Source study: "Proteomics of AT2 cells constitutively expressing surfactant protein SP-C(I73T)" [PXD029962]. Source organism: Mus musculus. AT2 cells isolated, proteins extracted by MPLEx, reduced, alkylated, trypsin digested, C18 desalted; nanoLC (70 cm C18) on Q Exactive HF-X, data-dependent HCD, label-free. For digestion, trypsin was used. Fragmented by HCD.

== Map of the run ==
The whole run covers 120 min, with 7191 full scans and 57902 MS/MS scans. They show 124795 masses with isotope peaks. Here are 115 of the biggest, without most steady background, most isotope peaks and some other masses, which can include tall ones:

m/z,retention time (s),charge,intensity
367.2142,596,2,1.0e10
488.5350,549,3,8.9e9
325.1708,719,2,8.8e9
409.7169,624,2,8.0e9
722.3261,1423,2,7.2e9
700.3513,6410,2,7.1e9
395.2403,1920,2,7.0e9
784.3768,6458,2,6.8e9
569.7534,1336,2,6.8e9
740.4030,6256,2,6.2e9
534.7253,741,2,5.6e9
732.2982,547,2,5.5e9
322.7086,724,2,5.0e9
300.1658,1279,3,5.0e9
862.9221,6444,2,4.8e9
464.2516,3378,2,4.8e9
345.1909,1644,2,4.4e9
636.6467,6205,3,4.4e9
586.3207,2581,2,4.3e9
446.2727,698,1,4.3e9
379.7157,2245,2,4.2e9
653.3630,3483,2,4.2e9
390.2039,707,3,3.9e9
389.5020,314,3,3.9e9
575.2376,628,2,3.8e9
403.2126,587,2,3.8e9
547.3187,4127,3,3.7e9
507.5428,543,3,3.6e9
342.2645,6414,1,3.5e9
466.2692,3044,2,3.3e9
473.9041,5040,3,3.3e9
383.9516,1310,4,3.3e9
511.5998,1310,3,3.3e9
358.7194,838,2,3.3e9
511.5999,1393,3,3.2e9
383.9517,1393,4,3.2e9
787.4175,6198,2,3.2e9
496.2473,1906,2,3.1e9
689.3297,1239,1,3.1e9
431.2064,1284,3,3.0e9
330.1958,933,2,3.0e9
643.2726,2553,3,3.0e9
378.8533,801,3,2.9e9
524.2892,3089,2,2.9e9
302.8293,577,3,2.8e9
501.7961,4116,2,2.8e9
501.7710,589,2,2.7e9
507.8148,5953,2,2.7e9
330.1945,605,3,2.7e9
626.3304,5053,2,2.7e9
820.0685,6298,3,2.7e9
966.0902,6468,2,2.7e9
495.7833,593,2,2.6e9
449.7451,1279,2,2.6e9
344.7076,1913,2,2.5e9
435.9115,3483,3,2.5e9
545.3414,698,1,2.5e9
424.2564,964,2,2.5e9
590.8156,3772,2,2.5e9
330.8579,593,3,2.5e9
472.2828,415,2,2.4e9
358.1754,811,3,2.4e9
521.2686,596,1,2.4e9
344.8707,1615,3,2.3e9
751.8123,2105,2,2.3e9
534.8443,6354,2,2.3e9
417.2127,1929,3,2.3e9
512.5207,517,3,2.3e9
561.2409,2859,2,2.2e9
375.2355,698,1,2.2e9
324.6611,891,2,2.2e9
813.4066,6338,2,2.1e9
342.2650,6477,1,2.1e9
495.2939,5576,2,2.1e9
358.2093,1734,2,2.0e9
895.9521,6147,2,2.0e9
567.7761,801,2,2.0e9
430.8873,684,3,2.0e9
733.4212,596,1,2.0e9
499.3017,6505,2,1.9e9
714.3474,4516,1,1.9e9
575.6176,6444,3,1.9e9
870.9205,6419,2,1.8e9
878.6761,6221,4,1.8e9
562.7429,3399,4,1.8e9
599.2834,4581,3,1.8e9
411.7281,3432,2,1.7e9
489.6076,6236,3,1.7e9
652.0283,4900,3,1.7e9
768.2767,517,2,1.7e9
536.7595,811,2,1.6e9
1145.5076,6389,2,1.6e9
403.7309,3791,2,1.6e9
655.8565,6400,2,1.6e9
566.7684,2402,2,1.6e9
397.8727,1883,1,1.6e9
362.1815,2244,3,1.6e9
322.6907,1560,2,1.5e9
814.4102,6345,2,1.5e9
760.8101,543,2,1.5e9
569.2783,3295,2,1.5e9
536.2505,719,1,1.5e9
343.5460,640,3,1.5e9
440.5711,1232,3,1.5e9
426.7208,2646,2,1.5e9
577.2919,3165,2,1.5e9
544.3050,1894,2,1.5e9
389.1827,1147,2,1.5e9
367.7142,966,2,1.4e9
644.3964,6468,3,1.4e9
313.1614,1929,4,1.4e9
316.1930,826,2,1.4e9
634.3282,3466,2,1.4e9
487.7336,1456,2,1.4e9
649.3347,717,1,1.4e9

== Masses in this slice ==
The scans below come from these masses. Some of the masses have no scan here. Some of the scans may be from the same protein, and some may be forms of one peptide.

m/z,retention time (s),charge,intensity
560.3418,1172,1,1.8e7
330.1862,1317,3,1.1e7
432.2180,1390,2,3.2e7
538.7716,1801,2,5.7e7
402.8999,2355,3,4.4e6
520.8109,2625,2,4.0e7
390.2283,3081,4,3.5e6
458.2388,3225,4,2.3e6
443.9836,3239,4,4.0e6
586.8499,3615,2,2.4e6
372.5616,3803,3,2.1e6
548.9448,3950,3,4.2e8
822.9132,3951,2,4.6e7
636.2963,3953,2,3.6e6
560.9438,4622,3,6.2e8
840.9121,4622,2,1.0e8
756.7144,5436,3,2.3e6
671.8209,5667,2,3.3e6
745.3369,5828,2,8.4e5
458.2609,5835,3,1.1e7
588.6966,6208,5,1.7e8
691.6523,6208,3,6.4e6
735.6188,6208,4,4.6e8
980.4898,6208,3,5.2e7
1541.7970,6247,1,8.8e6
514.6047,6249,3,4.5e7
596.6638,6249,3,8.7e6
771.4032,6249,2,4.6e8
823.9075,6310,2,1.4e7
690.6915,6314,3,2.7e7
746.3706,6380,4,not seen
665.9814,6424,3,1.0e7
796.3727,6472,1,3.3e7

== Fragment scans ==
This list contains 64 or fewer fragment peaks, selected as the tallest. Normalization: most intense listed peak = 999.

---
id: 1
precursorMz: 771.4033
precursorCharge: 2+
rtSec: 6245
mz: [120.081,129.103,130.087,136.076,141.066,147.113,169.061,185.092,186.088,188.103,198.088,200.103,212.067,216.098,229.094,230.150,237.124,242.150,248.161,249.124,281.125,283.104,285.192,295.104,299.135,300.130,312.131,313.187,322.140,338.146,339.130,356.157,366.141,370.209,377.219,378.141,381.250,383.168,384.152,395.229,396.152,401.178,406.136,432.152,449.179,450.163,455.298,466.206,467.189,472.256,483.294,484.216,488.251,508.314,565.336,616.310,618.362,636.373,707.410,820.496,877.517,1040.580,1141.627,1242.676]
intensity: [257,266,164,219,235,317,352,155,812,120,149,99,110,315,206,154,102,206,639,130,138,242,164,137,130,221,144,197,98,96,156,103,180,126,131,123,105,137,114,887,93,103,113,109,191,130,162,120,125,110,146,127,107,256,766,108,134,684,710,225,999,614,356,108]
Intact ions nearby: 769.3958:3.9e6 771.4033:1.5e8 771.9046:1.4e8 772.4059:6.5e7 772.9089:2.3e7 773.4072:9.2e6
First choice: ANNTTYGLAAGLFTK
Estimated confidence: high, 99%
Fragment matches:
| m/z | ion |
|---|---|
| 877.52 | y9 |
| 395.23 | y3 |
| 186.09 | b2 |
| 565.34 | y5 |
| 707.41 | y7 |
| 636.37 | y6 |
| 248.16 | y2 |
| 1040.58 | y10 |
| 1141.63 | y11 |
| 169.06 | b2-NH3 |
| 147.11 | y1 |
| 216.10 | internal-NT |
| 129.10 | y1-H2O |
| 120.08 | F immonium |
| 508.31 | y4 |
| 283.10 | b3-NH3 |
| 820.50 | y8 |
| 300.13 | b3 |
| 136.08 | Y immonium |
| 242.15 | internal-GLA |
| 229.09 | internal-NN |
| 313.19 | internal-GLAA |
| 130.09 | y1-NH3 |
| 230.15 | y2-H2O |
| 198.09 | internal-NT-H2O |
| 383.17 | b4-H2O |
| 618.36 | y6-H2O |
| 377.22 | y3-H2O |
| 249.12 | internal-FT |
| 484.22 | b5-H2O |
| 188.10 | internal-NT-CO |
| 384.15 | b4-NH3 |
| 1242.68 | y12 |
| 401.18 | b4 |
| 200.10 | internal-AAG |
| 322.14 | internal-TYG |

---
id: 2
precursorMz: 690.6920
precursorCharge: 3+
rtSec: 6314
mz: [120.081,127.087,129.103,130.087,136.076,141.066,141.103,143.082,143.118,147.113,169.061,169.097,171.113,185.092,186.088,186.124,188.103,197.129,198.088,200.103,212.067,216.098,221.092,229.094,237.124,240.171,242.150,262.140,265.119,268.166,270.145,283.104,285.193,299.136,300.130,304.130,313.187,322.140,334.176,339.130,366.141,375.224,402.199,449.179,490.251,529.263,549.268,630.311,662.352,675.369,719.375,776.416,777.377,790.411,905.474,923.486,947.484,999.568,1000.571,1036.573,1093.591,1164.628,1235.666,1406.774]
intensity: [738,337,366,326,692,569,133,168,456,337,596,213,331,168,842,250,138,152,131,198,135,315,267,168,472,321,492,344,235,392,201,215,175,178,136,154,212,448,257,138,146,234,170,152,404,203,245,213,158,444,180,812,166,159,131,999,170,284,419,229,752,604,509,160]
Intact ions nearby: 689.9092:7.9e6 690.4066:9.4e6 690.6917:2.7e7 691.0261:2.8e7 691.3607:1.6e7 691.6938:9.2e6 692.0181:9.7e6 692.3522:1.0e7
Compared with scan 1, the neutral mass is about 528.26 Da heavier. Shared peaks include that scan's b2, b3 and y1. Shifted by that mass: scan 1's y2 to 776.42 (y6 here), y3 to 923.49 (y7 here), y4 to 1036.57 (y8 here), y5 to 1093.59 (y9 here), y6 to 1164.63 (y10 here).
First choice: ANNTTYGLAAGLFTK(+57.02)DLDK
Estimated confidence: fairly high, 90%
Fragment matches:
| m/z | ion |
|---|---|
| 923.49 | y7 |
| 186.09 | b2 |
| 776.42 | y6 |
| 1093.59 | y9 |
| 120.08 | F immonium |
| 136.08 | Y immonium |
| 1164.63 | y10 |
| 169.06 | b2-NH3 |
| 1235.67 | y11 |
| 242.15 | internal-GLA |
| 237.12 | internal-TY-CO |
| 143.12 | internal-GL-CO |
| 322.14 | internal-TYG |
| 675.37 | y5 |
| 490.25 | y4 |
| 129.10 | y1-H2O |
| 262.14 | y2 |
| 147.11 | y1 |
| 171.11 | internal-GL |
| 130.09 | y1-NH3 |
| 216.10 | internal-NT |
| 221.09 | internal-YG |
| 334.18 | internal-YGL |
| 549.27 | internal-FTK(+57.02)D |
| 265.12 | internal-TY |
| 375.22 | y3 |
| 1036.57 | y8 |
| 283.10 | b3-NH3 |
| 313.19 | internal-GLAA |
| 529.26 | internal-K(+57.02)DLD |
| 200.10 | internal-AAG |
| 402.20 | internal-TK(+57.02)D |
| 229.09 | internal-NN |
| 143.08 | internal-AA |
| 304.13 | internal-TYG-H2O |
| 188.10 | internal-NT-CO |
| 300.13 | b3 |
| 198.09 | internal-NT-H2O |
| 905.47 | y7-H2O |

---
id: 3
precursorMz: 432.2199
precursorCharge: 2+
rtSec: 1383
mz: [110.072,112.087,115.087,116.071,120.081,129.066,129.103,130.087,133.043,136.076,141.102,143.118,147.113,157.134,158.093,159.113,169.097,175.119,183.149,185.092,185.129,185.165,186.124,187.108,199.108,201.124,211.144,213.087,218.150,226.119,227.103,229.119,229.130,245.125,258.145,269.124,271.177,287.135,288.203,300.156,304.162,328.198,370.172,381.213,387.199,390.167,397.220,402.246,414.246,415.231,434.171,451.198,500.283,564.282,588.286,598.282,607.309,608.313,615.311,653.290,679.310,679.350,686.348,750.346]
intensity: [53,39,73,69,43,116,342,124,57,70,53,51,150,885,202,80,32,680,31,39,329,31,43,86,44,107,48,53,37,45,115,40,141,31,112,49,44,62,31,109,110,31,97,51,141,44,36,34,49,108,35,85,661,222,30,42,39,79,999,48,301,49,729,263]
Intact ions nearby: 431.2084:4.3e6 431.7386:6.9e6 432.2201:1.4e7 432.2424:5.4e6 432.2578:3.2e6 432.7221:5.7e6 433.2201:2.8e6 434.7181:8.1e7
First choice: LADLM(+15.99)ER
Estimated confidence: high, 99%
Fragment matches:
| m/z | ion |
|---|---|
| 615.31 | y5-CH4SO |
| 157.13 | a2 |
| 686.35 | y6-CH4SO |
| 175.12 | y1 |
| 500.28 | y4-CH4SO |
| 185.13 | b2 |
| 679.31 | y5 |
| 750.35 | y6 |
| 564.28 | y4 |
| 158.09 | y1-NH3 |
| 387.20 | y3-CH4SO |
| 304.16 | y2 |
| 300.16 | b3 |
| 451.20 | y3 |
| 287.14 | y2-NH3 |
| 390.17 | internal-LM(+15.99)E |
| 112.09 | R-NH3 immonium |
| 434.17 | y3-NH3 |

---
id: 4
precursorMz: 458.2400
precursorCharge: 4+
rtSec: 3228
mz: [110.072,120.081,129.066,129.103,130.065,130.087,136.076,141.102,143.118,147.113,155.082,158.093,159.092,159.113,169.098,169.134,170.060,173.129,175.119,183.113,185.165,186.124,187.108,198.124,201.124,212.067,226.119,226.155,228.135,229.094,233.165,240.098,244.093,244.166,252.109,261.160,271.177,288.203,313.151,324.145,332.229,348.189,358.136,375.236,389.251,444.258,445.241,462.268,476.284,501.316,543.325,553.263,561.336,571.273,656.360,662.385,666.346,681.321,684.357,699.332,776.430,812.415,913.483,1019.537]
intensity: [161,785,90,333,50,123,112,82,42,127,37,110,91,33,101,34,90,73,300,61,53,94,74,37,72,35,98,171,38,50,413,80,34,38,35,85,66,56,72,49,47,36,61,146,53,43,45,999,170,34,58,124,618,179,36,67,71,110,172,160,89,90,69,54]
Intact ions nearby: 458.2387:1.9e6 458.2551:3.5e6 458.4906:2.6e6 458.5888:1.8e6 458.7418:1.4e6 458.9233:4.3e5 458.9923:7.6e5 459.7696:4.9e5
First choice: IFINNEWHNSVSGK(+57.02)K
Estimated confidence: medium, 75%
Fragment matches:
| m/z | ion |
|---|---|
| 120.08 | F immonium |
| 233.17 | a2 |
| 129.10 | y1-H2O |
| 476.28 | y4 |
| 110.07 | H immonium |
| 147.11 | y1 |
| 130.09 | y1-NH3 |
| 159.09 | W immonium |
| 776.43 | y7 |
| 261.16 | b2 |
| 913.48 | y8 |
| 662.39 | y6 |
| 358.14 | internal-NNE |
| 389.25 | y3 |
| 332.23 | y2 |

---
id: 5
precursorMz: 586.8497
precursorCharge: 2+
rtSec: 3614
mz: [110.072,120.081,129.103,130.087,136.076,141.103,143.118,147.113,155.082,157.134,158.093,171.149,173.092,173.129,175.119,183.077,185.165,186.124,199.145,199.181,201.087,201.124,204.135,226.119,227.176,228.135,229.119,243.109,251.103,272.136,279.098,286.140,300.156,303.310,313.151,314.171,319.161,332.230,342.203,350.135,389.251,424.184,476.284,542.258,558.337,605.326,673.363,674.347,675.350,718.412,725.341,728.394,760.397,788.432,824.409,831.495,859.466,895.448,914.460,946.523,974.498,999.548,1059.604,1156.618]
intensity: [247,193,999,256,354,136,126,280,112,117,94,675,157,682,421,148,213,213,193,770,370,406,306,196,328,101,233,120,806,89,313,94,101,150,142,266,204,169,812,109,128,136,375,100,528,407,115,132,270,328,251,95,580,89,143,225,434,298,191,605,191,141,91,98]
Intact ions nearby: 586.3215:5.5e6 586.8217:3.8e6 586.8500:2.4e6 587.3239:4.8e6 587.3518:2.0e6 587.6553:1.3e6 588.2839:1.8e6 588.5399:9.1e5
First choice: ILDLIESGK(+57.02)K
Estimated confidence: medium, 75%
Fragment matches:
| m/z | ion |
|---|---|
| 129.10 | y1-H2O |
| 342.20 | b3 |
| 199.18 | a2 |
| 946.52 | y8 |
| 605.33 | y5 |
| 476.28 | y4 |
| 718.41 | y6 |
| 227.18 | b2 |
| 147.11 | y1 |
| 130.09 | y1-NH3 |
| 831.50 | y7 |
| 332.23 | y2 |
| 389.25 | y3 |
| 1059.60 | y9 |

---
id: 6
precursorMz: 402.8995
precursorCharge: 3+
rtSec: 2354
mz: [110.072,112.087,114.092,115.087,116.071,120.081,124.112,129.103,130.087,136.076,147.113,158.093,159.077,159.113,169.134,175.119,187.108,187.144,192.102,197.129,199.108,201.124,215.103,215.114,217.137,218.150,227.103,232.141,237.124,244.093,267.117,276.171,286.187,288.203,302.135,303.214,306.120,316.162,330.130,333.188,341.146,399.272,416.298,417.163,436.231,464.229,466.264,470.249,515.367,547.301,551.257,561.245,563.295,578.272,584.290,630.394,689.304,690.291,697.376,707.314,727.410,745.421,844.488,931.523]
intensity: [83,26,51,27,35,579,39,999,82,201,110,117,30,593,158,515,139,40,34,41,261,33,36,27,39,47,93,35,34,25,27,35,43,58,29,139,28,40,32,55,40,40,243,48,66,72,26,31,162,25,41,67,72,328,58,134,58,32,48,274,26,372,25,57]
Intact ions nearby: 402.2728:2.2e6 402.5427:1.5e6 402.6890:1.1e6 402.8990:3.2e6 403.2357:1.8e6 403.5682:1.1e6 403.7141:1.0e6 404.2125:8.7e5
First choice: FKSVDDVIKR
Estimated confidence: high, 99%
Fragment matches:
| m/z | ion |
|---|---|
| 120.08 | F immonium |
| 175.12 | y1 |
| 745.42 | y6 |
| 416.30 | y3 |
| 515.37 | y4 |
| 303.21 | y2 |
| 630.39 | y5 |
| 158.09 | y1-NH3 |
| 931.52 | y8 |
| 417.16 | internal-SVDD |
| 286.19 | y2-NH3 |
| 399.27 | y3-NH3 |
| 276.17 | b2 |
| 330.13 | internal-VDD |
| 302.14 | internal-SVD |
| 466.26 | y8(2+) |
| 112.09 | R-NH3 immonium |
| 727.41 | y6-H2O |
| 844.49 | y7 |

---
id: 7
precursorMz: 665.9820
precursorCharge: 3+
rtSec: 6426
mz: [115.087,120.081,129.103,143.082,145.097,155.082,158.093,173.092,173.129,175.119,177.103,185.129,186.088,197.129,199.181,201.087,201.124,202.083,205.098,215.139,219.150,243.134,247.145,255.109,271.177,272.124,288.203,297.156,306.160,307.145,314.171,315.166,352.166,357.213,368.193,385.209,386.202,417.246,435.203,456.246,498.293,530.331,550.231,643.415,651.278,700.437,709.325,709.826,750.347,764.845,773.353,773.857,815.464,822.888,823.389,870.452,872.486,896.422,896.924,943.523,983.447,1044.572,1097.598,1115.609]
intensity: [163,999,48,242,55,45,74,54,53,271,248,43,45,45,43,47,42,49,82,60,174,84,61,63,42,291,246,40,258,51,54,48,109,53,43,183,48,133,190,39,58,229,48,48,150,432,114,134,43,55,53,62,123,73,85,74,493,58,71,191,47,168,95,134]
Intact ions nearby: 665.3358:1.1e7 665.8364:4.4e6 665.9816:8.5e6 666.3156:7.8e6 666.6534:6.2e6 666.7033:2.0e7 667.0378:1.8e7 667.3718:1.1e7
First choice: none found

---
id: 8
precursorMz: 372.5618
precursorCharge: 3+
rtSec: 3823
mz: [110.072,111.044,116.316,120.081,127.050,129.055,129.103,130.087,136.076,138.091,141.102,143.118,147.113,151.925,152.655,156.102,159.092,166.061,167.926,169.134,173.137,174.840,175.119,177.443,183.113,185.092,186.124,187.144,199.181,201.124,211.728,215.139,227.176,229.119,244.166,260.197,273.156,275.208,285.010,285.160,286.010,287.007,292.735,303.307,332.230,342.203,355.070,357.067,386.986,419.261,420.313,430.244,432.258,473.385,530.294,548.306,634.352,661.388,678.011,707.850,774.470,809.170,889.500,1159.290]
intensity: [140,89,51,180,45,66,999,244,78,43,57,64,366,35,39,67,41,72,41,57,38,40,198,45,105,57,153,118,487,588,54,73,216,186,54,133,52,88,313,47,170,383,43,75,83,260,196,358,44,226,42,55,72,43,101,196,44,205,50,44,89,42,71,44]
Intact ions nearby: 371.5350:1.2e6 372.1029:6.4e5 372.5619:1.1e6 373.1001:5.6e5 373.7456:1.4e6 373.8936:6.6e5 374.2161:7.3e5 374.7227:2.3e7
First choice: ILDLIESGKK
Estimated confidence: high, 99%
Fragment matches:
| m/z | ion |
|---|---|
| 129.10 | y1-H2O |
| 199.18 | a2 |
| 147.11 | y1 |
| 342.20 | b3 |
| 130.09 | y1-NH3 |
| 419.26 | y4 |
| 227.18 | b2 |
| 661.39 | y6 |
| 548.31 | y5 |
| 530.29 | y5-H2O |
| 774.47 | y7 |
| 275.21 | y2 |
| 332.23 | y3 |
| 889.50 | y8 |
| 273.16 | internal-SGK |

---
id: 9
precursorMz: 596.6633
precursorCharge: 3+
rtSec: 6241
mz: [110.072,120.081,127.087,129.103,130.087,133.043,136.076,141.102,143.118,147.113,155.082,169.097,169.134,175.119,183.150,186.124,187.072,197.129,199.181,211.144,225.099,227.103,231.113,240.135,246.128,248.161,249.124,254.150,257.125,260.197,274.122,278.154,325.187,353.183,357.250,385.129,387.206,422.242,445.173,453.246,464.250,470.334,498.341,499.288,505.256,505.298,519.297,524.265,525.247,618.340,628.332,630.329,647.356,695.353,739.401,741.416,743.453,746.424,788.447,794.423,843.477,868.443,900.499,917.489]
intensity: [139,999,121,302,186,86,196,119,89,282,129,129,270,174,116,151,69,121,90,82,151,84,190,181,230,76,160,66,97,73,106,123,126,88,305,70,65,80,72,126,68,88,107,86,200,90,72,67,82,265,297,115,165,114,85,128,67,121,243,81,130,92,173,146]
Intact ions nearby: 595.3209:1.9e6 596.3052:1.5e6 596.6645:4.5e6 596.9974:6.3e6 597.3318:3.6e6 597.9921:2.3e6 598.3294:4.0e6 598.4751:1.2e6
First choice: (+57.02)-IAKEEIFGPVQQIMK
Estimated confidence: low, 45%
Close rivals: IAK(+57.02)EEIFGPVQQIMK - very low, 25%
The fragments leave the site open.
Fragment matches, assuming the first:
| m/z | ion |
|---|---|
| 120.08 | F immonium |
| 129.10 | y1-H2O |
| 628.33 | b5 |
| 147.11 | y1 |
| 130.09 | y1-NH3 |
| 900.50 | y8 |
| 647.36 | y5 |
| 843.48 | y7 |
| 741.42 | b6 |
| 325.19 | internal-PVQ |
| 453.25 | internal-PVQQ |
| 278.15 | y2 |
| 746.42 | y6 |
| 630.33 | y5-NH3 |
| 143.12 | a1 |
| 499.29 | b4 |
| 422.24 | y7(2+) |
| 519.30 | y4 |
| 464.25 | b8-H2O(2+) |
| 254.15 | internal-GPV |

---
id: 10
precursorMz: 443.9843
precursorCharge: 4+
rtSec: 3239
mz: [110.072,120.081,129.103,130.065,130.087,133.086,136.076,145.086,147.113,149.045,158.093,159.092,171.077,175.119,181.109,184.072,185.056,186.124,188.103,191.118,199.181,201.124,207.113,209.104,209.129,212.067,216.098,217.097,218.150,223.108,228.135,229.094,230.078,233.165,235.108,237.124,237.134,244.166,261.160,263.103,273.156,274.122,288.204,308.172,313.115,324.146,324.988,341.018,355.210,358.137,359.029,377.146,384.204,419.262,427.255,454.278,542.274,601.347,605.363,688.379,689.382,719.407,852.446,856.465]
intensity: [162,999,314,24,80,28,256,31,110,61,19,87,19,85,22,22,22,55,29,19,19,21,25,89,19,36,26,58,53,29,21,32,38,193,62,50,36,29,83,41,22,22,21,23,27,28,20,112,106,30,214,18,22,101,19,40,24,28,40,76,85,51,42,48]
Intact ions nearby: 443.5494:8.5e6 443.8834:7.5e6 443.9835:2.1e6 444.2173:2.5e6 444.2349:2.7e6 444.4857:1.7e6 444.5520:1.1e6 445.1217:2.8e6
First choice: IFINNEWHNSVSGKK
Estimated confidence: fairly high, 90%
Fragment matches:
| m/z | ion |
|---|---|
| 120.08 | F immonium |
| 129.10 | y1-H2O |
| 233.17 | a2 |
| 110.07 | H immonium |
| 147.11 | y1 |
| 419.26 | y4 |
| 159.09 | W immonium |
| 261.16 | b2 |
| 130.09 | y1-NH3 |
| 186.12 | internal-GK |
| 719.41 | y7 |
| 856.47 | y8 |
| 605.36 | y6 |
| 229.09 | internal-NN |
| 358.14 | internal-NNE |
| 324.15 | internal-WH |
| 273.16 | internal-SGK |
| 228.14 | internal-IN |
Further peaks fit a co-eluting peptide: FDNTYSFVHAK, 3+, precursor 443.55. Ions: y2 218.15, b2 263.10, y3 355.21, b3 377.15, y4 454.28, y5 601.35, y6 688.38

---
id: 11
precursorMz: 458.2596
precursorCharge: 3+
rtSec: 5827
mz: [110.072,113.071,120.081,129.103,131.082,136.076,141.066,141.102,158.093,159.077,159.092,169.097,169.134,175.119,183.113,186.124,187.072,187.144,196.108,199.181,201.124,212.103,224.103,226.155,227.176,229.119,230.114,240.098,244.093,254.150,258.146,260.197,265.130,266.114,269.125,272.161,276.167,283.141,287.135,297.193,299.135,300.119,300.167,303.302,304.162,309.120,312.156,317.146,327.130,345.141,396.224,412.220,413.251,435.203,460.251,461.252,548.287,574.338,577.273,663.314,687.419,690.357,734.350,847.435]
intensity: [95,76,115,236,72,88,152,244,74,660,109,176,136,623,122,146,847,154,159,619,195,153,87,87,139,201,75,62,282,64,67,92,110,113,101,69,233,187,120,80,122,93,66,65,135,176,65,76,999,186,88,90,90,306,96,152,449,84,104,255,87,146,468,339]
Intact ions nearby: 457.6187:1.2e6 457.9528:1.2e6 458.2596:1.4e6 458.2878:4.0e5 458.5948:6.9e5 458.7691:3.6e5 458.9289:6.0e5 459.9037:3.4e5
First choice: LLNK(+57.02)LADLMER
Estimated confidence: medium, 65%
Close rivals: (+57.02)-LLNKLADLMER - very low, 5%
The fragments leave the site open.
Fragment matches, assuming the first:
| m/z | ion |
|---|---|
| 175.12 | y1 |
| 199.18 | a2 |
| 734.35 | y6 |
| 548.29 | y4 |
| 847.44 | y7 |
| 435.20 | y3 |
| 663.31 | y5 |
| 227.18 | b2 |
| 304.16 | y2 |
| 287.14 | y2-NH3 |
| 413.25 | internal-LNK(+57.02) |
| 158.09 | y1-NH3 |

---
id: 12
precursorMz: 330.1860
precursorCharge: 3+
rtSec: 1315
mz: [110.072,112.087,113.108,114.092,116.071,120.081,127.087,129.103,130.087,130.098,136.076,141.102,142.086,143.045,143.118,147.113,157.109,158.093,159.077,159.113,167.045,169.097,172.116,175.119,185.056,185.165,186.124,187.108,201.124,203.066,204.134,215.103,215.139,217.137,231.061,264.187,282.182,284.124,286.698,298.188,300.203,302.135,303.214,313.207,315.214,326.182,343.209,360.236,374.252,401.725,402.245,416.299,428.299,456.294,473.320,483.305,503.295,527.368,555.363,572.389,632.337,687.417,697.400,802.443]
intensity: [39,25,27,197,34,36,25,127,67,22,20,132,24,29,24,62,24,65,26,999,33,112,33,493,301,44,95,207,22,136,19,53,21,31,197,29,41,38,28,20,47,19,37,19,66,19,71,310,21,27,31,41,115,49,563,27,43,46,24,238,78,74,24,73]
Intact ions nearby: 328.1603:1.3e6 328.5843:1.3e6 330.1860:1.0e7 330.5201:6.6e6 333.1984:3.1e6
First choice: SVDDVIK(+57.02)R
Estimated confidence: medium, 75%
Fragment matches:
| m/z | ion |
|---|---|
| 159.11 | a2 |
| 473.32 | y3 |
| 175.12 | y1 |
| 360.24 | y2 |
| 572.39 | y4 |
| 187.11 | b2 |
| 231.06 | internal-DD |
| 203.07 | internal-DD-CO |
| 169.10 | b2-H2O |
| 687.42 | y5 |
| 802.44 | y6 |
| 343.21 | y2-NH3 |
| 158.09 | y1-NH3 |
| 215.10 | internal-VD |
| 456.29 | y3-NH3 |
| 284.12 | b3-H2O |
| 286.70 | y4(2+) |
| 401.73 | y6(2+) |
| 112.09 | R-NH3 immonium |
| 157.11 | y1-H2O |
| 555.36 | y4-NH3 |
| 302.14 | b3 |

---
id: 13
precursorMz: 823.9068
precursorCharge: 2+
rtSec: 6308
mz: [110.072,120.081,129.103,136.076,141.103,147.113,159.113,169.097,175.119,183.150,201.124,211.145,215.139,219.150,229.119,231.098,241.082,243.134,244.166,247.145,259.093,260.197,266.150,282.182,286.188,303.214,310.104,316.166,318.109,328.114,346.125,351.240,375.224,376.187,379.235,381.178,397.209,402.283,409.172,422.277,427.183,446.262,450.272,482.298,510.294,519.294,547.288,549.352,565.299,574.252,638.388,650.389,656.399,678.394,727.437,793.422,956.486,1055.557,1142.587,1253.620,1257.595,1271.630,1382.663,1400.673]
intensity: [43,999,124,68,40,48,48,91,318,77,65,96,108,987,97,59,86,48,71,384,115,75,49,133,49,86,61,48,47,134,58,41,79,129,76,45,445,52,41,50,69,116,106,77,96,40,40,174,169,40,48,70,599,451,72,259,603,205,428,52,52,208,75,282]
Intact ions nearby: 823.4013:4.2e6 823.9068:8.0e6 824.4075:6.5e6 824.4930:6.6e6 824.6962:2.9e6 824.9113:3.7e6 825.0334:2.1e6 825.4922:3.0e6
First choice: FVEESVYDEFVKR
Estimated confidence: high, 99%
Fragment matches:
| m/z | ion |
|---|---|
| 120.08 | F immonium |
| 219.15 | a2 |
| 956.49 | y7 |
| 678.39 | y5 |
| 1142.59 | y9 |
| 247.15 | b2 |
| 175.12 | y1 |
| 1400.67 | y11 |
| 793.42 | y6 |
| 1271.63 | y10 |
| 1055.56 | y8 |
| 549.35 | y4 |
| 328.11 | internal-EES-H2O |
| 376.19 | b3 |
| 259.09 | internal-EE |
| 229.12 | internal-VE |
| 241.08 | internal-EE-H2O |
| 303.21 | y2 |
| 1382.66 | y11-H2O |
| 136.08 | Y immonium |
| 201.12 | internal-VE-CO |
| 231.10 | internal-EE-CO |
| 346.13 | internal-EES |
| 1253.62 | y10-H2O |
| 402.28 | y3 |
| 286.19 | y2-NH3 |
| 574.25 | b5-H2O |

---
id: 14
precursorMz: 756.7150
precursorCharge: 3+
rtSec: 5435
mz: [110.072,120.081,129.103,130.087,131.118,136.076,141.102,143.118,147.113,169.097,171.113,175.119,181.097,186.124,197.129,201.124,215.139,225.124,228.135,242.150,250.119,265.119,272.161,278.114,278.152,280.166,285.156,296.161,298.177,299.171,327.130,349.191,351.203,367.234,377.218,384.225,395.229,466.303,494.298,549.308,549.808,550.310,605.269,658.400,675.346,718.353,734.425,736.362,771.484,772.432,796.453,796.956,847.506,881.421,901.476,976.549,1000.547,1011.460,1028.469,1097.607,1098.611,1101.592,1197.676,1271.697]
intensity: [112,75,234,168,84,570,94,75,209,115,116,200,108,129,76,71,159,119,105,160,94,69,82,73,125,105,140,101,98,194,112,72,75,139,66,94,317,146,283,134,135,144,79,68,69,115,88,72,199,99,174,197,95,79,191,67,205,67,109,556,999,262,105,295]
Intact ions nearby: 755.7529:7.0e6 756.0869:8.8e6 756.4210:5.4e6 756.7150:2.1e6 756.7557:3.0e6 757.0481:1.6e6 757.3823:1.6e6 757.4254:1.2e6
First choice: ELGEHGLYEYTELK(+57.02)TVAMK
Estimated confidence: medium, 75%
Fragment matches:
| m/z | ion |
|---|---|
| 136.08 | Y immonium |
| 129.10 | y1-H2O |
| 147.11 | y1 |
| 130.09 | y1-NH3 |
| 215.14 | a2 |
| 549.31 | y5 |
| 278.15 | y2 |
| 225.12 | b2-H2O |
| 718.35 | b7-H2O |
| 110.07 | H immonium |
| 1028.47 | b9 |
| 847.51 | y7 |
| 734.43 | y6 |
| 272.16 | a3 |
| 881.42 | b8-H2O |
| 605.27 | b6-H2O |
| 349.19 | y3 |
| 736.36 | b7 |
| 976.55 | y8 |

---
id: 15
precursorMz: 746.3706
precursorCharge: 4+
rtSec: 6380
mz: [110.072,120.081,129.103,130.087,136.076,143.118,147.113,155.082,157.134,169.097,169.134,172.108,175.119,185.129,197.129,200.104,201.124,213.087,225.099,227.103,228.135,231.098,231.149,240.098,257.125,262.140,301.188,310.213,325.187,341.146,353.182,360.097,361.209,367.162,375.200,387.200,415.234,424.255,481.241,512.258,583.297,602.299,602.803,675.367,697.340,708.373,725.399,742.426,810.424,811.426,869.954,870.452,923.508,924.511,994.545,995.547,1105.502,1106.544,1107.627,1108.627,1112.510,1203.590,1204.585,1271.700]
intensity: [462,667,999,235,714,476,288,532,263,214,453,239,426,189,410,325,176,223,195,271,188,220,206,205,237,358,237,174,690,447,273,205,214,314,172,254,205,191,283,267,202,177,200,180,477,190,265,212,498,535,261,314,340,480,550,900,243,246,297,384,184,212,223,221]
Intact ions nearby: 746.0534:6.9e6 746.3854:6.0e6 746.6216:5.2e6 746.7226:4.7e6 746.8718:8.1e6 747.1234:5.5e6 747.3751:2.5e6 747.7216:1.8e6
First choice: (+43.01)-KFPVLNPATEEVIC(+57.02)HVEEGDKADVDK
Estimated confidence: very low, 30%
Close rivals: K(+43.01)FPVLNPATEEVIC(+57.02)HVEEGDKADVDK - very low, 10%
The fragments leave the site open.
Fragment matches, assuming the first:
| m/z | ion |
|---|---|
| 129.10 | y1-H2O |
| 325.19 | internal-LNP |
| 120.08 | F immonium |
| 994.55 | b9-NH3 |
| 110.07 | H immonium |
| 262.14 | y2 |
| 200.10 | b3-NH3(2+) |
| 147.11 | y1 |
| 725.40 | b6-NH3 |
| 1105.50 | y10 |
| 172.11 | b1 |
| 130.09 | y1-NH3 |
| 361.21 | y3 |
| 742.43 | b6 |
| 424.26 | internal-PVLN |
| 1112.51 | y20-NH3(2+) |
| 675.37 | y6 |
| 310.21 | internal-PVL |

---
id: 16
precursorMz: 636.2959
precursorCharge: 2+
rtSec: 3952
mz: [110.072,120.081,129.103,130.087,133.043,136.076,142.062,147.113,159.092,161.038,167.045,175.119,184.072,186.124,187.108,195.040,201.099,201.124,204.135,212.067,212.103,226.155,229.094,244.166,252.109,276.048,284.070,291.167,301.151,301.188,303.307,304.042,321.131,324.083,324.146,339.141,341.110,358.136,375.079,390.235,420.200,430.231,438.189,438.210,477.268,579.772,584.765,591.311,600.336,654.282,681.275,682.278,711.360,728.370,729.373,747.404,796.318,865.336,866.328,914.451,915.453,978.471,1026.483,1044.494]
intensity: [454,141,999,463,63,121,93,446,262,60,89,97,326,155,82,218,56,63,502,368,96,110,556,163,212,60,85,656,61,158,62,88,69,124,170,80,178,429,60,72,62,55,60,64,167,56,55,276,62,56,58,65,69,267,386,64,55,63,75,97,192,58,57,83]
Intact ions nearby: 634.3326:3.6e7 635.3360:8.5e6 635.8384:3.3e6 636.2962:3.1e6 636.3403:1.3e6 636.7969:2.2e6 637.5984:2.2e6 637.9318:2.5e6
First choice: NNEWHNSVSGK
Estimated confidence: high, 99%
Fragment matches:
| m/z | ion |
|---|---|
| 129.10 | y1-H2O |
| 291.17 | y3 |
| 229.09 | b2 |
| 204.14 | y2 |
| 130.09 | y1-NH3 |
| 110.07 | H immonium |
| 147.11 | y1 |
| 358.14 | b3 |
| 212.07 | b2-NH3 |
| 591.31 | y6 |
| 728.37 | y7 |
| 159.09 | W immonium |
| 252.11 | internal-HN |
| 341.11 | b3-NH3 |
| 324.15 | internal-WH |
| 477.27 | y5 |
| 186.12 | y2-H2O |
| 914.45 | y8 |
| 187.11 | y2-NH3 |
| 339.14 | internal-HNS |
| 390.24 | y4 |
| 321.13 | internal-HNS-H2O |
| 438.21 | internal-HNSV |
| 301.15 | internal-NSV |
| 438.19 | internal-WHN |
| 681.28 | b5 |
| 201.10 | a2 |

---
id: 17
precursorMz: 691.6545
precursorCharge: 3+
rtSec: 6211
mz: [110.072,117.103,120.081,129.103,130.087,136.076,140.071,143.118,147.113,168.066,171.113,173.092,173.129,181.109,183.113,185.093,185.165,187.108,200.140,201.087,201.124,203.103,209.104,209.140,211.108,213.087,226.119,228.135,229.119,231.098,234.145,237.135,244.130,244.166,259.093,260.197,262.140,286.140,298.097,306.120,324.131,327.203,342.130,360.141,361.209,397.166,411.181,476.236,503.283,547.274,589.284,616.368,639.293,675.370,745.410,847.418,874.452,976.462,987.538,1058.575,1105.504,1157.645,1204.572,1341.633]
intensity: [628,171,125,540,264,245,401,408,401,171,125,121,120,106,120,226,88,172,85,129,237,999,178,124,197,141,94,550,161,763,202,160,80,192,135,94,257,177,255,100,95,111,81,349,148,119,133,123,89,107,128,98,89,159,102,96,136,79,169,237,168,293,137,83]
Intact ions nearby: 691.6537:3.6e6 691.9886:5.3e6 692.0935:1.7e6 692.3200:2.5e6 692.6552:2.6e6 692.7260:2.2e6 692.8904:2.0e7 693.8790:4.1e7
First choice: TEEVIC(+57.02)HVEEGDKADVDK
Estimated confidence: high, 99%
Fragment matches:
| m/z | ion |
|---|---|
| 203.10 | a2 |
| 231.10 | b2 |
| 110.07 | H immonium |
| 129.10 | y1-H2O |
| 147.11 | y1 |
| 360.14 | b3 |
| 130.09 | y1-NH3 |
| 262.14 | y2 |
| 286.14 | internal-ADV |
| 1105.50 | y10 |
| 675.37 | y6 |
| 361.21 | y3 |
| 213.09 | b2-H2O |
| 1204.57 | y11 |
| 411.18 | internal-IC(+57.02)H |
| 476.24 | y4 |
| 397.17 | internal-C(+57.02)HV |
| 547.27 | y5 |
| 181.11 | y3(2+) |
| 847.42 | y8 |
| 1341.63 | y12 |
| 342.13 | b3-H2O |
| 244.13 | y2-H2O |
| 976.46 | y9 |

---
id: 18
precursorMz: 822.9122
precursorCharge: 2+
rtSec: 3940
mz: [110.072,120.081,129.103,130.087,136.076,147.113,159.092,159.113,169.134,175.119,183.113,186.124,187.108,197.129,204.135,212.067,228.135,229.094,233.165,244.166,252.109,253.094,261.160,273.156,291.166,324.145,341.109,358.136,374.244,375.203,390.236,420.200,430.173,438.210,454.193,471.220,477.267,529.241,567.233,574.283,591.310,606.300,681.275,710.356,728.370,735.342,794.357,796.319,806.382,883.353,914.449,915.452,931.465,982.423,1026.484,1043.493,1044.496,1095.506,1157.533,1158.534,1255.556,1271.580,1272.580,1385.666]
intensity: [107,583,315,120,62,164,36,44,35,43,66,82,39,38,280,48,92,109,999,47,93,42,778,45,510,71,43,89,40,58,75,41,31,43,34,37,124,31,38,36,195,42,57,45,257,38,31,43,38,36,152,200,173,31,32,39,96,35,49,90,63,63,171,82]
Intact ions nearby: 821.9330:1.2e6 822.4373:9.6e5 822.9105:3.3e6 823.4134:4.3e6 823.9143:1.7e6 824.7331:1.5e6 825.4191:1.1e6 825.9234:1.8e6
Against scan 10, the neutral mass is about 128.10 Da lighter. The peaks in common include scan 10's b2 and y1. Moved by the same mass: that scan's y4 to 291.17 (y3 here), y6 to 477.27 (y5 here), y7 to 591.31 (y6 here), y8 to 728.37 (y7 here).
First choice: IFINNEWHNSVSGK
Estimated confidence: high, 99%
Fragment matches:
| m/z | ion |
|---|---|
| 233.17 | a2 |
| 261.16 | b2 |
| 120.08 | F immonium |
| 291.17 | y3 |
| 129.10 | y1-H2O |
| 204.14 | y2 |
| 728.37 | y7 |
| 591.31 | y6 |
| 147.11 | y1 |
| 914.45 | y8 |
| 477.27 | y5 |
| 130.09 | y1-NH3 |
| 229.09 | internal-NN |
| 110.07 | H immonium |
| 252.11 | internal-HN |
| 228.14 | internal-IN |
| 358.14 | internal-NNE |
| 186.12 | y2-H2O |
| 390.24 | y4 |
| 324.15 | internal-WH |
| 1271.58 | y11 |
| 375.20 | internal-FIN |
| 1157.53 | y10 |
| 710.36 | y7-H2O |
| 273.16 | y3-H2O |
| 438.21 | internal-HNSV |
| 374.24 | b3 |
| 1043.49 | y9 |
| 187.11 | y2-NH3 |
| 567.23 | internal-NEWH |
| 471.22 | internal-INNE |
| 159.09 | W immonium |
| 574.28 | y6-NH3 |
| 430.17 | internal-NEW |

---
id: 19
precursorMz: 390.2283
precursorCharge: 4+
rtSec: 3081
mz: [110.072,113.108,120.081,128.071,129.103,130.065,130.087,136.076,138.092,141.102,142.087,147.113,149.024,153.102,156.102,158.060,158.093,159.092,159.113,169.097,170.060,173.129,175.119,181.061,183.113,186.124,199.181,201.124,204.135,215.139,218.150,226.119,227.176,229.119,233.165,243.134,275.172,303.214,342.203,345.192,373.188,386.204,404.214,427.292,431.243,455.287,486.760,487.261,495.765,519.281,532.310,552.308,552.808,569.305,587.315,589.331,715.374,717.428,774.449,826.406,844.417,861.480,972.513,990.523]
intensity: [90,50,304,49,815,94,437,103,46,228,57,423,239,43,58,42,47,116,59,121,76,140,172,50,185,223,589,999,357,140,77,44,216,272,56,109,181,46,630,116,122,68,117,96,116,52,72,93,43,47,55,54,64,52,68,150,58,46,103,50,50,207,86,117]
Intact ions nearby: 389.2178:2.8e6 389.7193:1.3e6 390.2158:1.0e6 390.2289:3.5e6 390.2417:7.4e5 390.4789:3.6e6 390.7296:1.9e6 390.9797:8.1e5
Against scan 8, this peptide measures about 442.22 Da heavier. Shared peaks include that scan's b2, b3 and y1. Shifted by that mass: scan 8's y2 to 717.43 (y6 here), y3 to 774.45 (y7 here), y4 to 861.48 (y8 here), y5 to 990.52 (y9 here).
First choice: ILDLIESGKK(+57.02)EGAK
Estimated confidence: low, 55%
Close rivals: ILDLIESGK(+57.02)KEGAK - very low, 20%
The fragments leave the site open.
Fragment matches, assuming the first:
| m/z | ion |
|---|---|
| 201.12 | y2-NH3 |
| 129.10 | y1-H2O |
| 342.20 | b3 |
| 199.18 | a2 |
| 130.09 | y1-NH3 |
| 147.11 | y1 |
| 229.12 | internal-LD |
| 186.12 | internal-GK |
| 227.18 | b2 |
| 861.48 | y8 |
| 275.17 | y3 |
| 589.33 | y5 |
| 215.14 | internal-IE-CO |
| 990.52 | y9 |
| 404.21 | y4 |
| 431.24 | y8(2+) |
| 243.13 | internal-IE |
| 774.45 | y7 |
| 427.29 | a4 |
| 972.51 | y9-H2O |
| 218.15 | y2 |
| 486.76 | y9-H2O(2+) |
| 386.20 | y4-H2O |
| 552.81 | y10(2+) isotope |
| 552.31 | y10(2+) |
| 455.29 | b4 |
| 138.09 | y3(2+) |
| 717.43 | y6 |
| 495.77 | y9(2+) |

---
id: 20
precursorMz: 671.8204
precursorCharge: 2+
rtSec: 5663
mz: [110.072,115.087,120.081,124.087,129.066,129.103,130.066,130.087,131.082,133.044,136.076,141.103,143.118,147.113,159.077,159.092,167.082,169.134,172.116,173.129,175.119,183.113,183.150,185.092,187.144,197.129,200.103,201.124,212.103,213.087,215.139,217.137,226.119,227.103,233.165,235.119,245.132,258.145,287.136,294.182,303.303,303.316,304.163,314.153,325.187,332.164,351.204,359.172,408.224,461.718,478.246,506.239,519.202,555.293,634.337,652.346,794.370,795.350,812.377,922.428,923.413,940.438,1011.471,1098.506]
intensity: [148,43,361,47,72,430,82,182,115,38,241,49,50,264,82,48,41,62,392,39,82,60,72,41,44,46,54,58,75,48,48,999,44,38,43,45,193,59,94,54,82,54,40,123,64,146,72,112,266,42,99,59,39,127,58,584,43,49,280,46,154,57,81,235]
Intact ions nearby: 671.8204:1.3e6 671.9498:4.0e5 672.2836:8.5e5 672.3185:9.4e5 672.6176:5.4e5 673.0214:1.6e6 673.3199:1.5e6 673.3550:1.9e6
First choice: MLSAQC(+57.02)PFGGFK
Estimated confidence: high, 99%
Fragment matches:
| m/z | ion |
|---|---|
| 217.14 | a2 |
| 652.35 | y6 |
| 129.10 | y1-H2O |
| 120.08 | F immonium |
| 812.38 | y7 |
| 408.22 | y4 |
| 147.11 | y1 |
| 1098.51 | y10 |
| 245.13 | b2 |
| 130.09 | y1-NH3 |
| 923.41 | y8-NH3 |
| 332.16 | b3 |
| 555.29 | y5 |
| 314.15 | b3-H2O |
| 131.08 | internal-SA-CO |
| 359.17 | internal-PFGG |
| 287.14 | internal-SAQ |
| 159.08 | internal-SA |
| 1011.47 | y9 |
| 351.20 | y3 |
| 183.11 | internal-LS-H2O |
| 506.24 | y9(2+) |
| 201.12 | internal-LS |
| 940.44 | y8 |
| 200.10 | internal-AQ |
| 294.18 | y2 |
| 795.35 | y7-NH3 |
| 173.13 | internal-LS-CO |
| 133.04 | C(cam) immonium |

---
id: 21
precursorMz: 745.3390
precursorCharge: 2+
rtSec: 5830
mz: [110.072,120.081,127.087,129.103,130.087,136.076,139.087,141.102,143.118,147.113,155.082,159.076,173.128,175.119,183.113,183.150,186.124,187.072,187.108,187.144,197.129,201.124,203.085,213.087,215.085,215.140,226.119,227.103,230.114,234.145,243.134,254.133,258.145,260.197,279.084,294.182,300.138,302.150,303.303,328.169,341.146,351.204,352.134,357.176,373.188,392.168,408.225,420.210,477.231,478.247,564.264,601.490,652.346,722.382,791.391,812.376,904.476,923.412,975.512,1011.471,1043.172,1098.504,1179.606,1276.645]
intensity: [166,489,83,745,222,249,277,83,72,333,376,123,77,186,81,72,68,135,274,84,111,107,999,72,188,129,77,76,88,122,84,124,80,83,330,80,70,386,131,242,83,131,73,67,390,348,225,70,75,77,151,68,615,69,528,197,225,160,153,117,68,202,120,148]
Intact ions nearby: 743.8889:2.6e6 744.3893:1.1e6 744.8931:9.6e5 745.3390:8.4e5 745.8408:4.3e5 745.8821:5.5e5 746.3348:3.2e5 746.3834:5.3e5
Against scan 20, the neutral mass is about 147.04 Da heavier. Recurring here: that scan's y1, y2, y3, y4, y6, y7, y9 and y10. Shifted by that mass: scan 20's b2 to 392.17 (b3 here).
First choice: M(+15.99)MLSAQC(+57.02)PFGGFK
Estimated confidence: medium, 70%
Close rivals: MM(+15.99)LSAQC(+57.02)PFGGFK - very low, 25%
The fragments leave the site open.
Fragment matches, assuming the first:
| m/z | ion |
|---|---|
| 129.10 | y1-H2O |
| 652.35 | y6 |
| 120.08 | F immonium |
| 302.15 | internal-PFG |
| 392.17 | b3 |
| 147.11 | y1 |
| 279.08 | b2 |
| 328.17 | b3-CH4SO |
| 408.23 | y4 |
| 130.09 | y1-NH3 |
| 1098.50 | y10 |
| 812.38 | y7 |
| 215.09 | b2-CH4SO |
| 923.41 | y8-NH3 |
| 351.20 | y3 |
| 1011.47 | y9 |
| 294.18 | y2 |

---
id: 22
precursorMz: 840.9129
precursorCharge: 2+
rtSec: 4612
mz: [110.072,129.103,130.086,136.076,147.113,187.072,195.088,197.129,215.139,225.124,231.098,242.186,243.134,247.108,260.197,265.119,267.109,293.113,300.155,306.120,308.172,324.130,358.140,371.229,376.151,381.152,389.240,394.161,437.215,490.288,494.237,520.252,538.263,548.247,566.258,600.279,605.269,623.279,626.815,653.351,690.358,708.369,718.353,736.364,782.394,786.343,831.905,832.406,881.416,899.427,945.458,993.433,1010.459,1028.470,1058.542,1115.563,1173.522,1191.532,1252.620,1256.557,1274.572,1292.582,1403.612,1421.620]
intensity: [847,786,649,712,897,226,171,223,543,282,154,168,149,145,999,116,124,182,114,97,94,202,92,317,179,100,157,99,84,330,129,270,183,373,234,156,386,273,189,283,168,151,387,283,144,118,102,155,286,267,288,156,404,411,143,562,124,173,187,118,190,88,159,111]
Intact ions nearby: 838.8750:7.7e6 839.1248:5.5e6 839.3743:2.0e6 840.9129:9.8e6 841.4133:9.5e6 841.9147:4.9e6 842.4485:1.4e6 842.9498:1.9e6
First choice: ELGEHGLYEYTELK
Estimated confidence: high, 99%
Fragment matches:
| m/z | ion |
|---|---|
| 260.20 | y2 |
| 147.11 | y1 |
| 110.07 | H immonium |
| 129.10 | y1-H2O |
| 136.08 | Y immonium |
| 130.09 | y1-NH3 |
| 1115.56 | y9 |
| 215.14 | a2 |
| 1028.47 | b9 |
| 1010.46 | b9-H2O |
| 718.35 | b7-H2O |
| 605.27 | b6-H2O |
| 548.25 | b5-H2O |
| 490.29 | y4 |
| 371.23 | y3-H2O |
| 945.46 | y7 |
| 881.42 | b8-H2O |
| 736.36 | b7 |
| 653.35 | y5 |
| 225.12 | b2-H2O |
| 623.28 | b6 |
| 899.43 | b8 |
| 566.26 | b5 |
| 187.07 | internal-GE |
| 324.13 | internal-GEH |
| 1274.57 | b11-H2O |
| 626.82 | y10(2+) |
| 1252.62 | y10 |
| 538.26 | a5 |
| 293.11 | internal-YE |
| 376.15 | internal-EYT-H2O |
| 1191.53 | b10 |
| 195.09 | internal-HG |
| 242.19 | y2-H2O |
| 1403.61 | b12-H2O |
| 389.24 | y3 |
| 832.41 | precursor-H2O(2+) isotope |
| 231.10 | internal-TE |
| 708.37 | a7 |
| 243.13 | b2 |
| 247.11 | internal-YT-H2O |
| 782.39 | y6 |
| 1058.54 | y8 |
| 267.11 | internal-EH |
| 1173.52 | b10-H2O |
| 265.12 | internal-YT |
| 300.16 | b3 |
| 1421.62 | b12 |
| 831.91 | precursor-H2O(2+) |
| 381.15 | internal-GEHG |
| 394.16 | internal-EYT |
| 306.12 | internal-GEH-H2O |
| 308.17 | internal-HGL |
| 1292.58 | b11 |
| 437.22 | internal-LGEH |

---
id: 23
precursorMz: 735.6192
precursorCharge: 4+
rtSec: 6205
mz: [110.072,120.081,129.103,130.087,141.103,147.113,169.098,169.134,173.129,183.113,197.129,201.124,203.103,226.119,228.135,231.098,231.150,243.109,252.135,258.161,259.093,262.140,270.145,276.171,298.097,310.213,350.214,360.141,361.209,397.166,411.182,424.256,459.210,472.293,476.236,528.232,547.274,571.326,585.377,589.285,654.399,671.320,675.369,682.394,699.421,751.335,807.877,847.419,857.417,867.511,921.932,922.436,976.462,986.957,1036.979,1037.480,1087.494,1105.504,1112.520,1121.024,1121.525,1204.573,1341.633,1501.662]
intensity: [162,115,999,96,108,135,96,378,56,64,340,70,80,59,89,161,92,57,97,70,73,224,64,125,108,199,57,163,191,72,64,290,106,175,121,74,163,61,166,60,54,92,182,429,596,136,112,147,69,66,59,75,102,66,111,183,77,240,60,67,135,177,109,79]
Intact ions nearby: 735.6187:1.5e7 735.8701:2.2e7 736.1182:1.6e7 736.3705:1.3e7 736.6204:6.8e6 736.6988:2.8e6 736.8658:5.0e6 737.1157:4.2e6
Against scan 17, the neutral mass is about 866.51 Da heavier. The two peak together, so the shorter may have broken off the longer in the ion source. Shared peaks include that scan's y4, y5, y6, y8, y9, y10, y11 and y12.
First choice: KFPVLNPATEEVIC(+57.02)HVEEGDKADVDK
Estimated confidence: high, 99%
Fragment matches:
| m/z | ion |
|---|---|
| 129.10 | y1-H2O |
| 699.42 | b6 |
| 682.39 | b6-NH3 |
| 169.13 | internal-PV-CO |
| 197.13 | internal-PV |
| 424.26 | internal-PVLN |
| 1105.50 | y10 |
| 262.14 | y2 |
| 310.21 | internal-PVL |
| 361.21 | y3 |
| 1037.48 | y18(2+) isotope |
| 675.37 | y6 |
| 1204.57 | y11 |
| 472.29 | b4 |
| 585.38 | b5 |
| 360.14 | internal-TEE |
| 547.27 | y5 |
| 110.07 | H immonium |
| 231.10 | internal-TE |
| 847.42 | y8 |
| 751.34 | y13(2+) |
| 1121.53 | y20(2+) isotope |
| 147.11 | y1 |
| 276.17 | b2 |
| 476.24 | y4 |
| 120.08 | F immonium |
| 807.88 | y14(2+) |
| 1036.98 | y18(2+) |
| 1341.63 | y12 |
| 141.10 | internal-PA-CO |
| 298.10 | internal-C(+57.02)H |
| 459.21 | y4-NH3 |
| 976.46 | y9 |
| 252.14 | internal-PAT-H2O |
| 169.10 | internal-PA |
| 130.09 | y1-NH3 |
| 671.32 | y12(2+) |
| 228.14 | b4-NH3(2+) |
| 203.10 | internal-TE-CO |
| 1501.66 | y13 |
| 1087.49 | y10-H2O |
| 922.44 | y16(2+) isotope |
| 528.23 | internal-PATEE |
| 259.09 | internal-EE |
| 397.17 | internal-C(+57.02)HV |
| 258.16 | b2-H2O |
| 857.42 | y15(2+) |
| 1121.02 | y20(2+) |
| 867.51 | b8 |
| 411.18 | internal-IC(+57.02)H |
| 270.15 | internal-PAT |
| 1112.52 | y20-NH3(2+) |
| 921.93 | y16(2+) |
| 350.21 | b6(2+) |

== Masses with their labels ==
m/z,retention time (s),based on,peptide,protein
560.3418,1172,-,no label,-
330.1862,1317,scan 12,SVDDVIK(+57.02)R (uncertain),"Aldh1a1, if the peptide is right"
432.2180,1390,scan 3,LADLM(+15.99)ER,Aldh1a1 (or a close relative)
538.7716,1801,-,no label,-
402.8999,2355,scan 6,FKSVDDVIKR,Aldh1a1
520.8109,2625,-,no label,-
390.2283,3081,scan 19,ILDLIESGKK(+57.02)EGAK (uncertain),"Aldh1a1, if the peptide is right"
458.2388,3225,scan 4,IFINNEWHNSVSGK(+57.02)K (uncertain),"Aldh1a1, if the peptide is right"
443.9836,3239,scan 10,IFINNEWHNSVSGKK,Aldh1a1
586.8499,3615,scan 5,ILDLIESGK(+57.02)K (uncertain),"Aldh1a1, if the peptide is right"
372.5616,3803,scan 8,ILDLIESGKK,Aldh1a1
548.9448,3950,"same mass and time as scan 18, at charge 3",IFINNEWHNSVSGK,Aldh1a1
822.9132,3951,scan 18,IFINNEWHNSVSGK,Aldh1a1
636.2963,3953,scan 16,NNEWHNSVSGK,Aldh1a1
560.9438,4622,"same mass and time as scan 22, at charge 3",ELGEHGLYEYTELK,Aldh1a1 (or a close relative)
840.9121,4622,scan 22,ELGEHGLYEYTELK,Aldh1a1 (or a close relative)
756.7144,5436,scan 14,ELGEHGLYEYTELK(+57.02)TVAMK (uncertain),"Aldh1a1, if the peptide is right"
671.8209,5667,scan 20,MLSAQC(+57.02)PFGGFK,Aldh1a1
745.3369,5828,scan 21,M(+15.99)MLSAQC(+57.02)PFGGFK (site uncertain),Aldh1a1
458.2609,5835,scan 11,LLNK(+57.02)LADLMER (uncertain),"Aldh1a1 (or a close relative), if the peptide is right"
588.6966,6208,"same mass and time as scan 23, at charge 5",KFPVLNPATEEVIC(+57.02)HVEEGDKADVDK,Aldh1a1 (or a close relative)
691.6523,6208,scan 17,TEEVIC(+57.02)HVEEGDKADVDK,Aldh1a1 (or a close relative)
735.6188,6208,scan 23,KFPVLNPATEEVIC(+57.02)HVEEGDKADVDK,Aldh1a1 (or a close relative)
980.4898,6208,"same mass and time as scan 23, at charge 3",KFPVLNPATEEVIC(+57.02)HVEEGDKADVDK,Aldh1a1 (or a close relative)
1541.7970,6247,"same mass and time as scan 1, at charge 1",ANNTTYGLAAGLFTK,Aldh1a1
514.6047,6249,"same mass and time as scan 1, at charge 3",ANNTTYGLAAGLFTK,Aldh1a1
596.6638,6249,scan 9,(+57.02)-IAKEEIFGPVQQIMK (only a guess),"Aldh1a1 (or a close relative), if the peptide is right"
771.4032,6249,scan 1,ANNTTYGLAAGLFTK,Aldh1a1
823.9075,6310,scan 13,FVEESVYDEFVKR,Aldh1a1
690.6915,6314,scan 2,ANNTTYGLAAGLFTK(+57.02)DLDK,Aldh1a1
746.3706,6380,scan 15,(+43.01)-KFPVLNPATEEVIC(+57.02)HVEEGDKADVDK (only a guess),"Aldh1a1 (or a close relative), if the peptide is right"
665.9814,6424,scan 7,no label,-
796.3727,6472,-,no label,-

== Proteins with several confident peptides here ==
- Scans 1, 2, 3, 6, 8, 10, 13, 16, 17, 18, 20, 21, 22 and 23: 14 peptides of Aldehyde dehydrogenase 1A1 (Aldh1a1, P24549). These scans cover residues 23-62, 92-98, 310-322, 354-363, 411-439, 458-470 and 477-490 of its 501 residues. 4 of the peptides could also come from a close relative. Scans 4, 5, 9, 11, 12, 14, 15 and 19 may belong here too.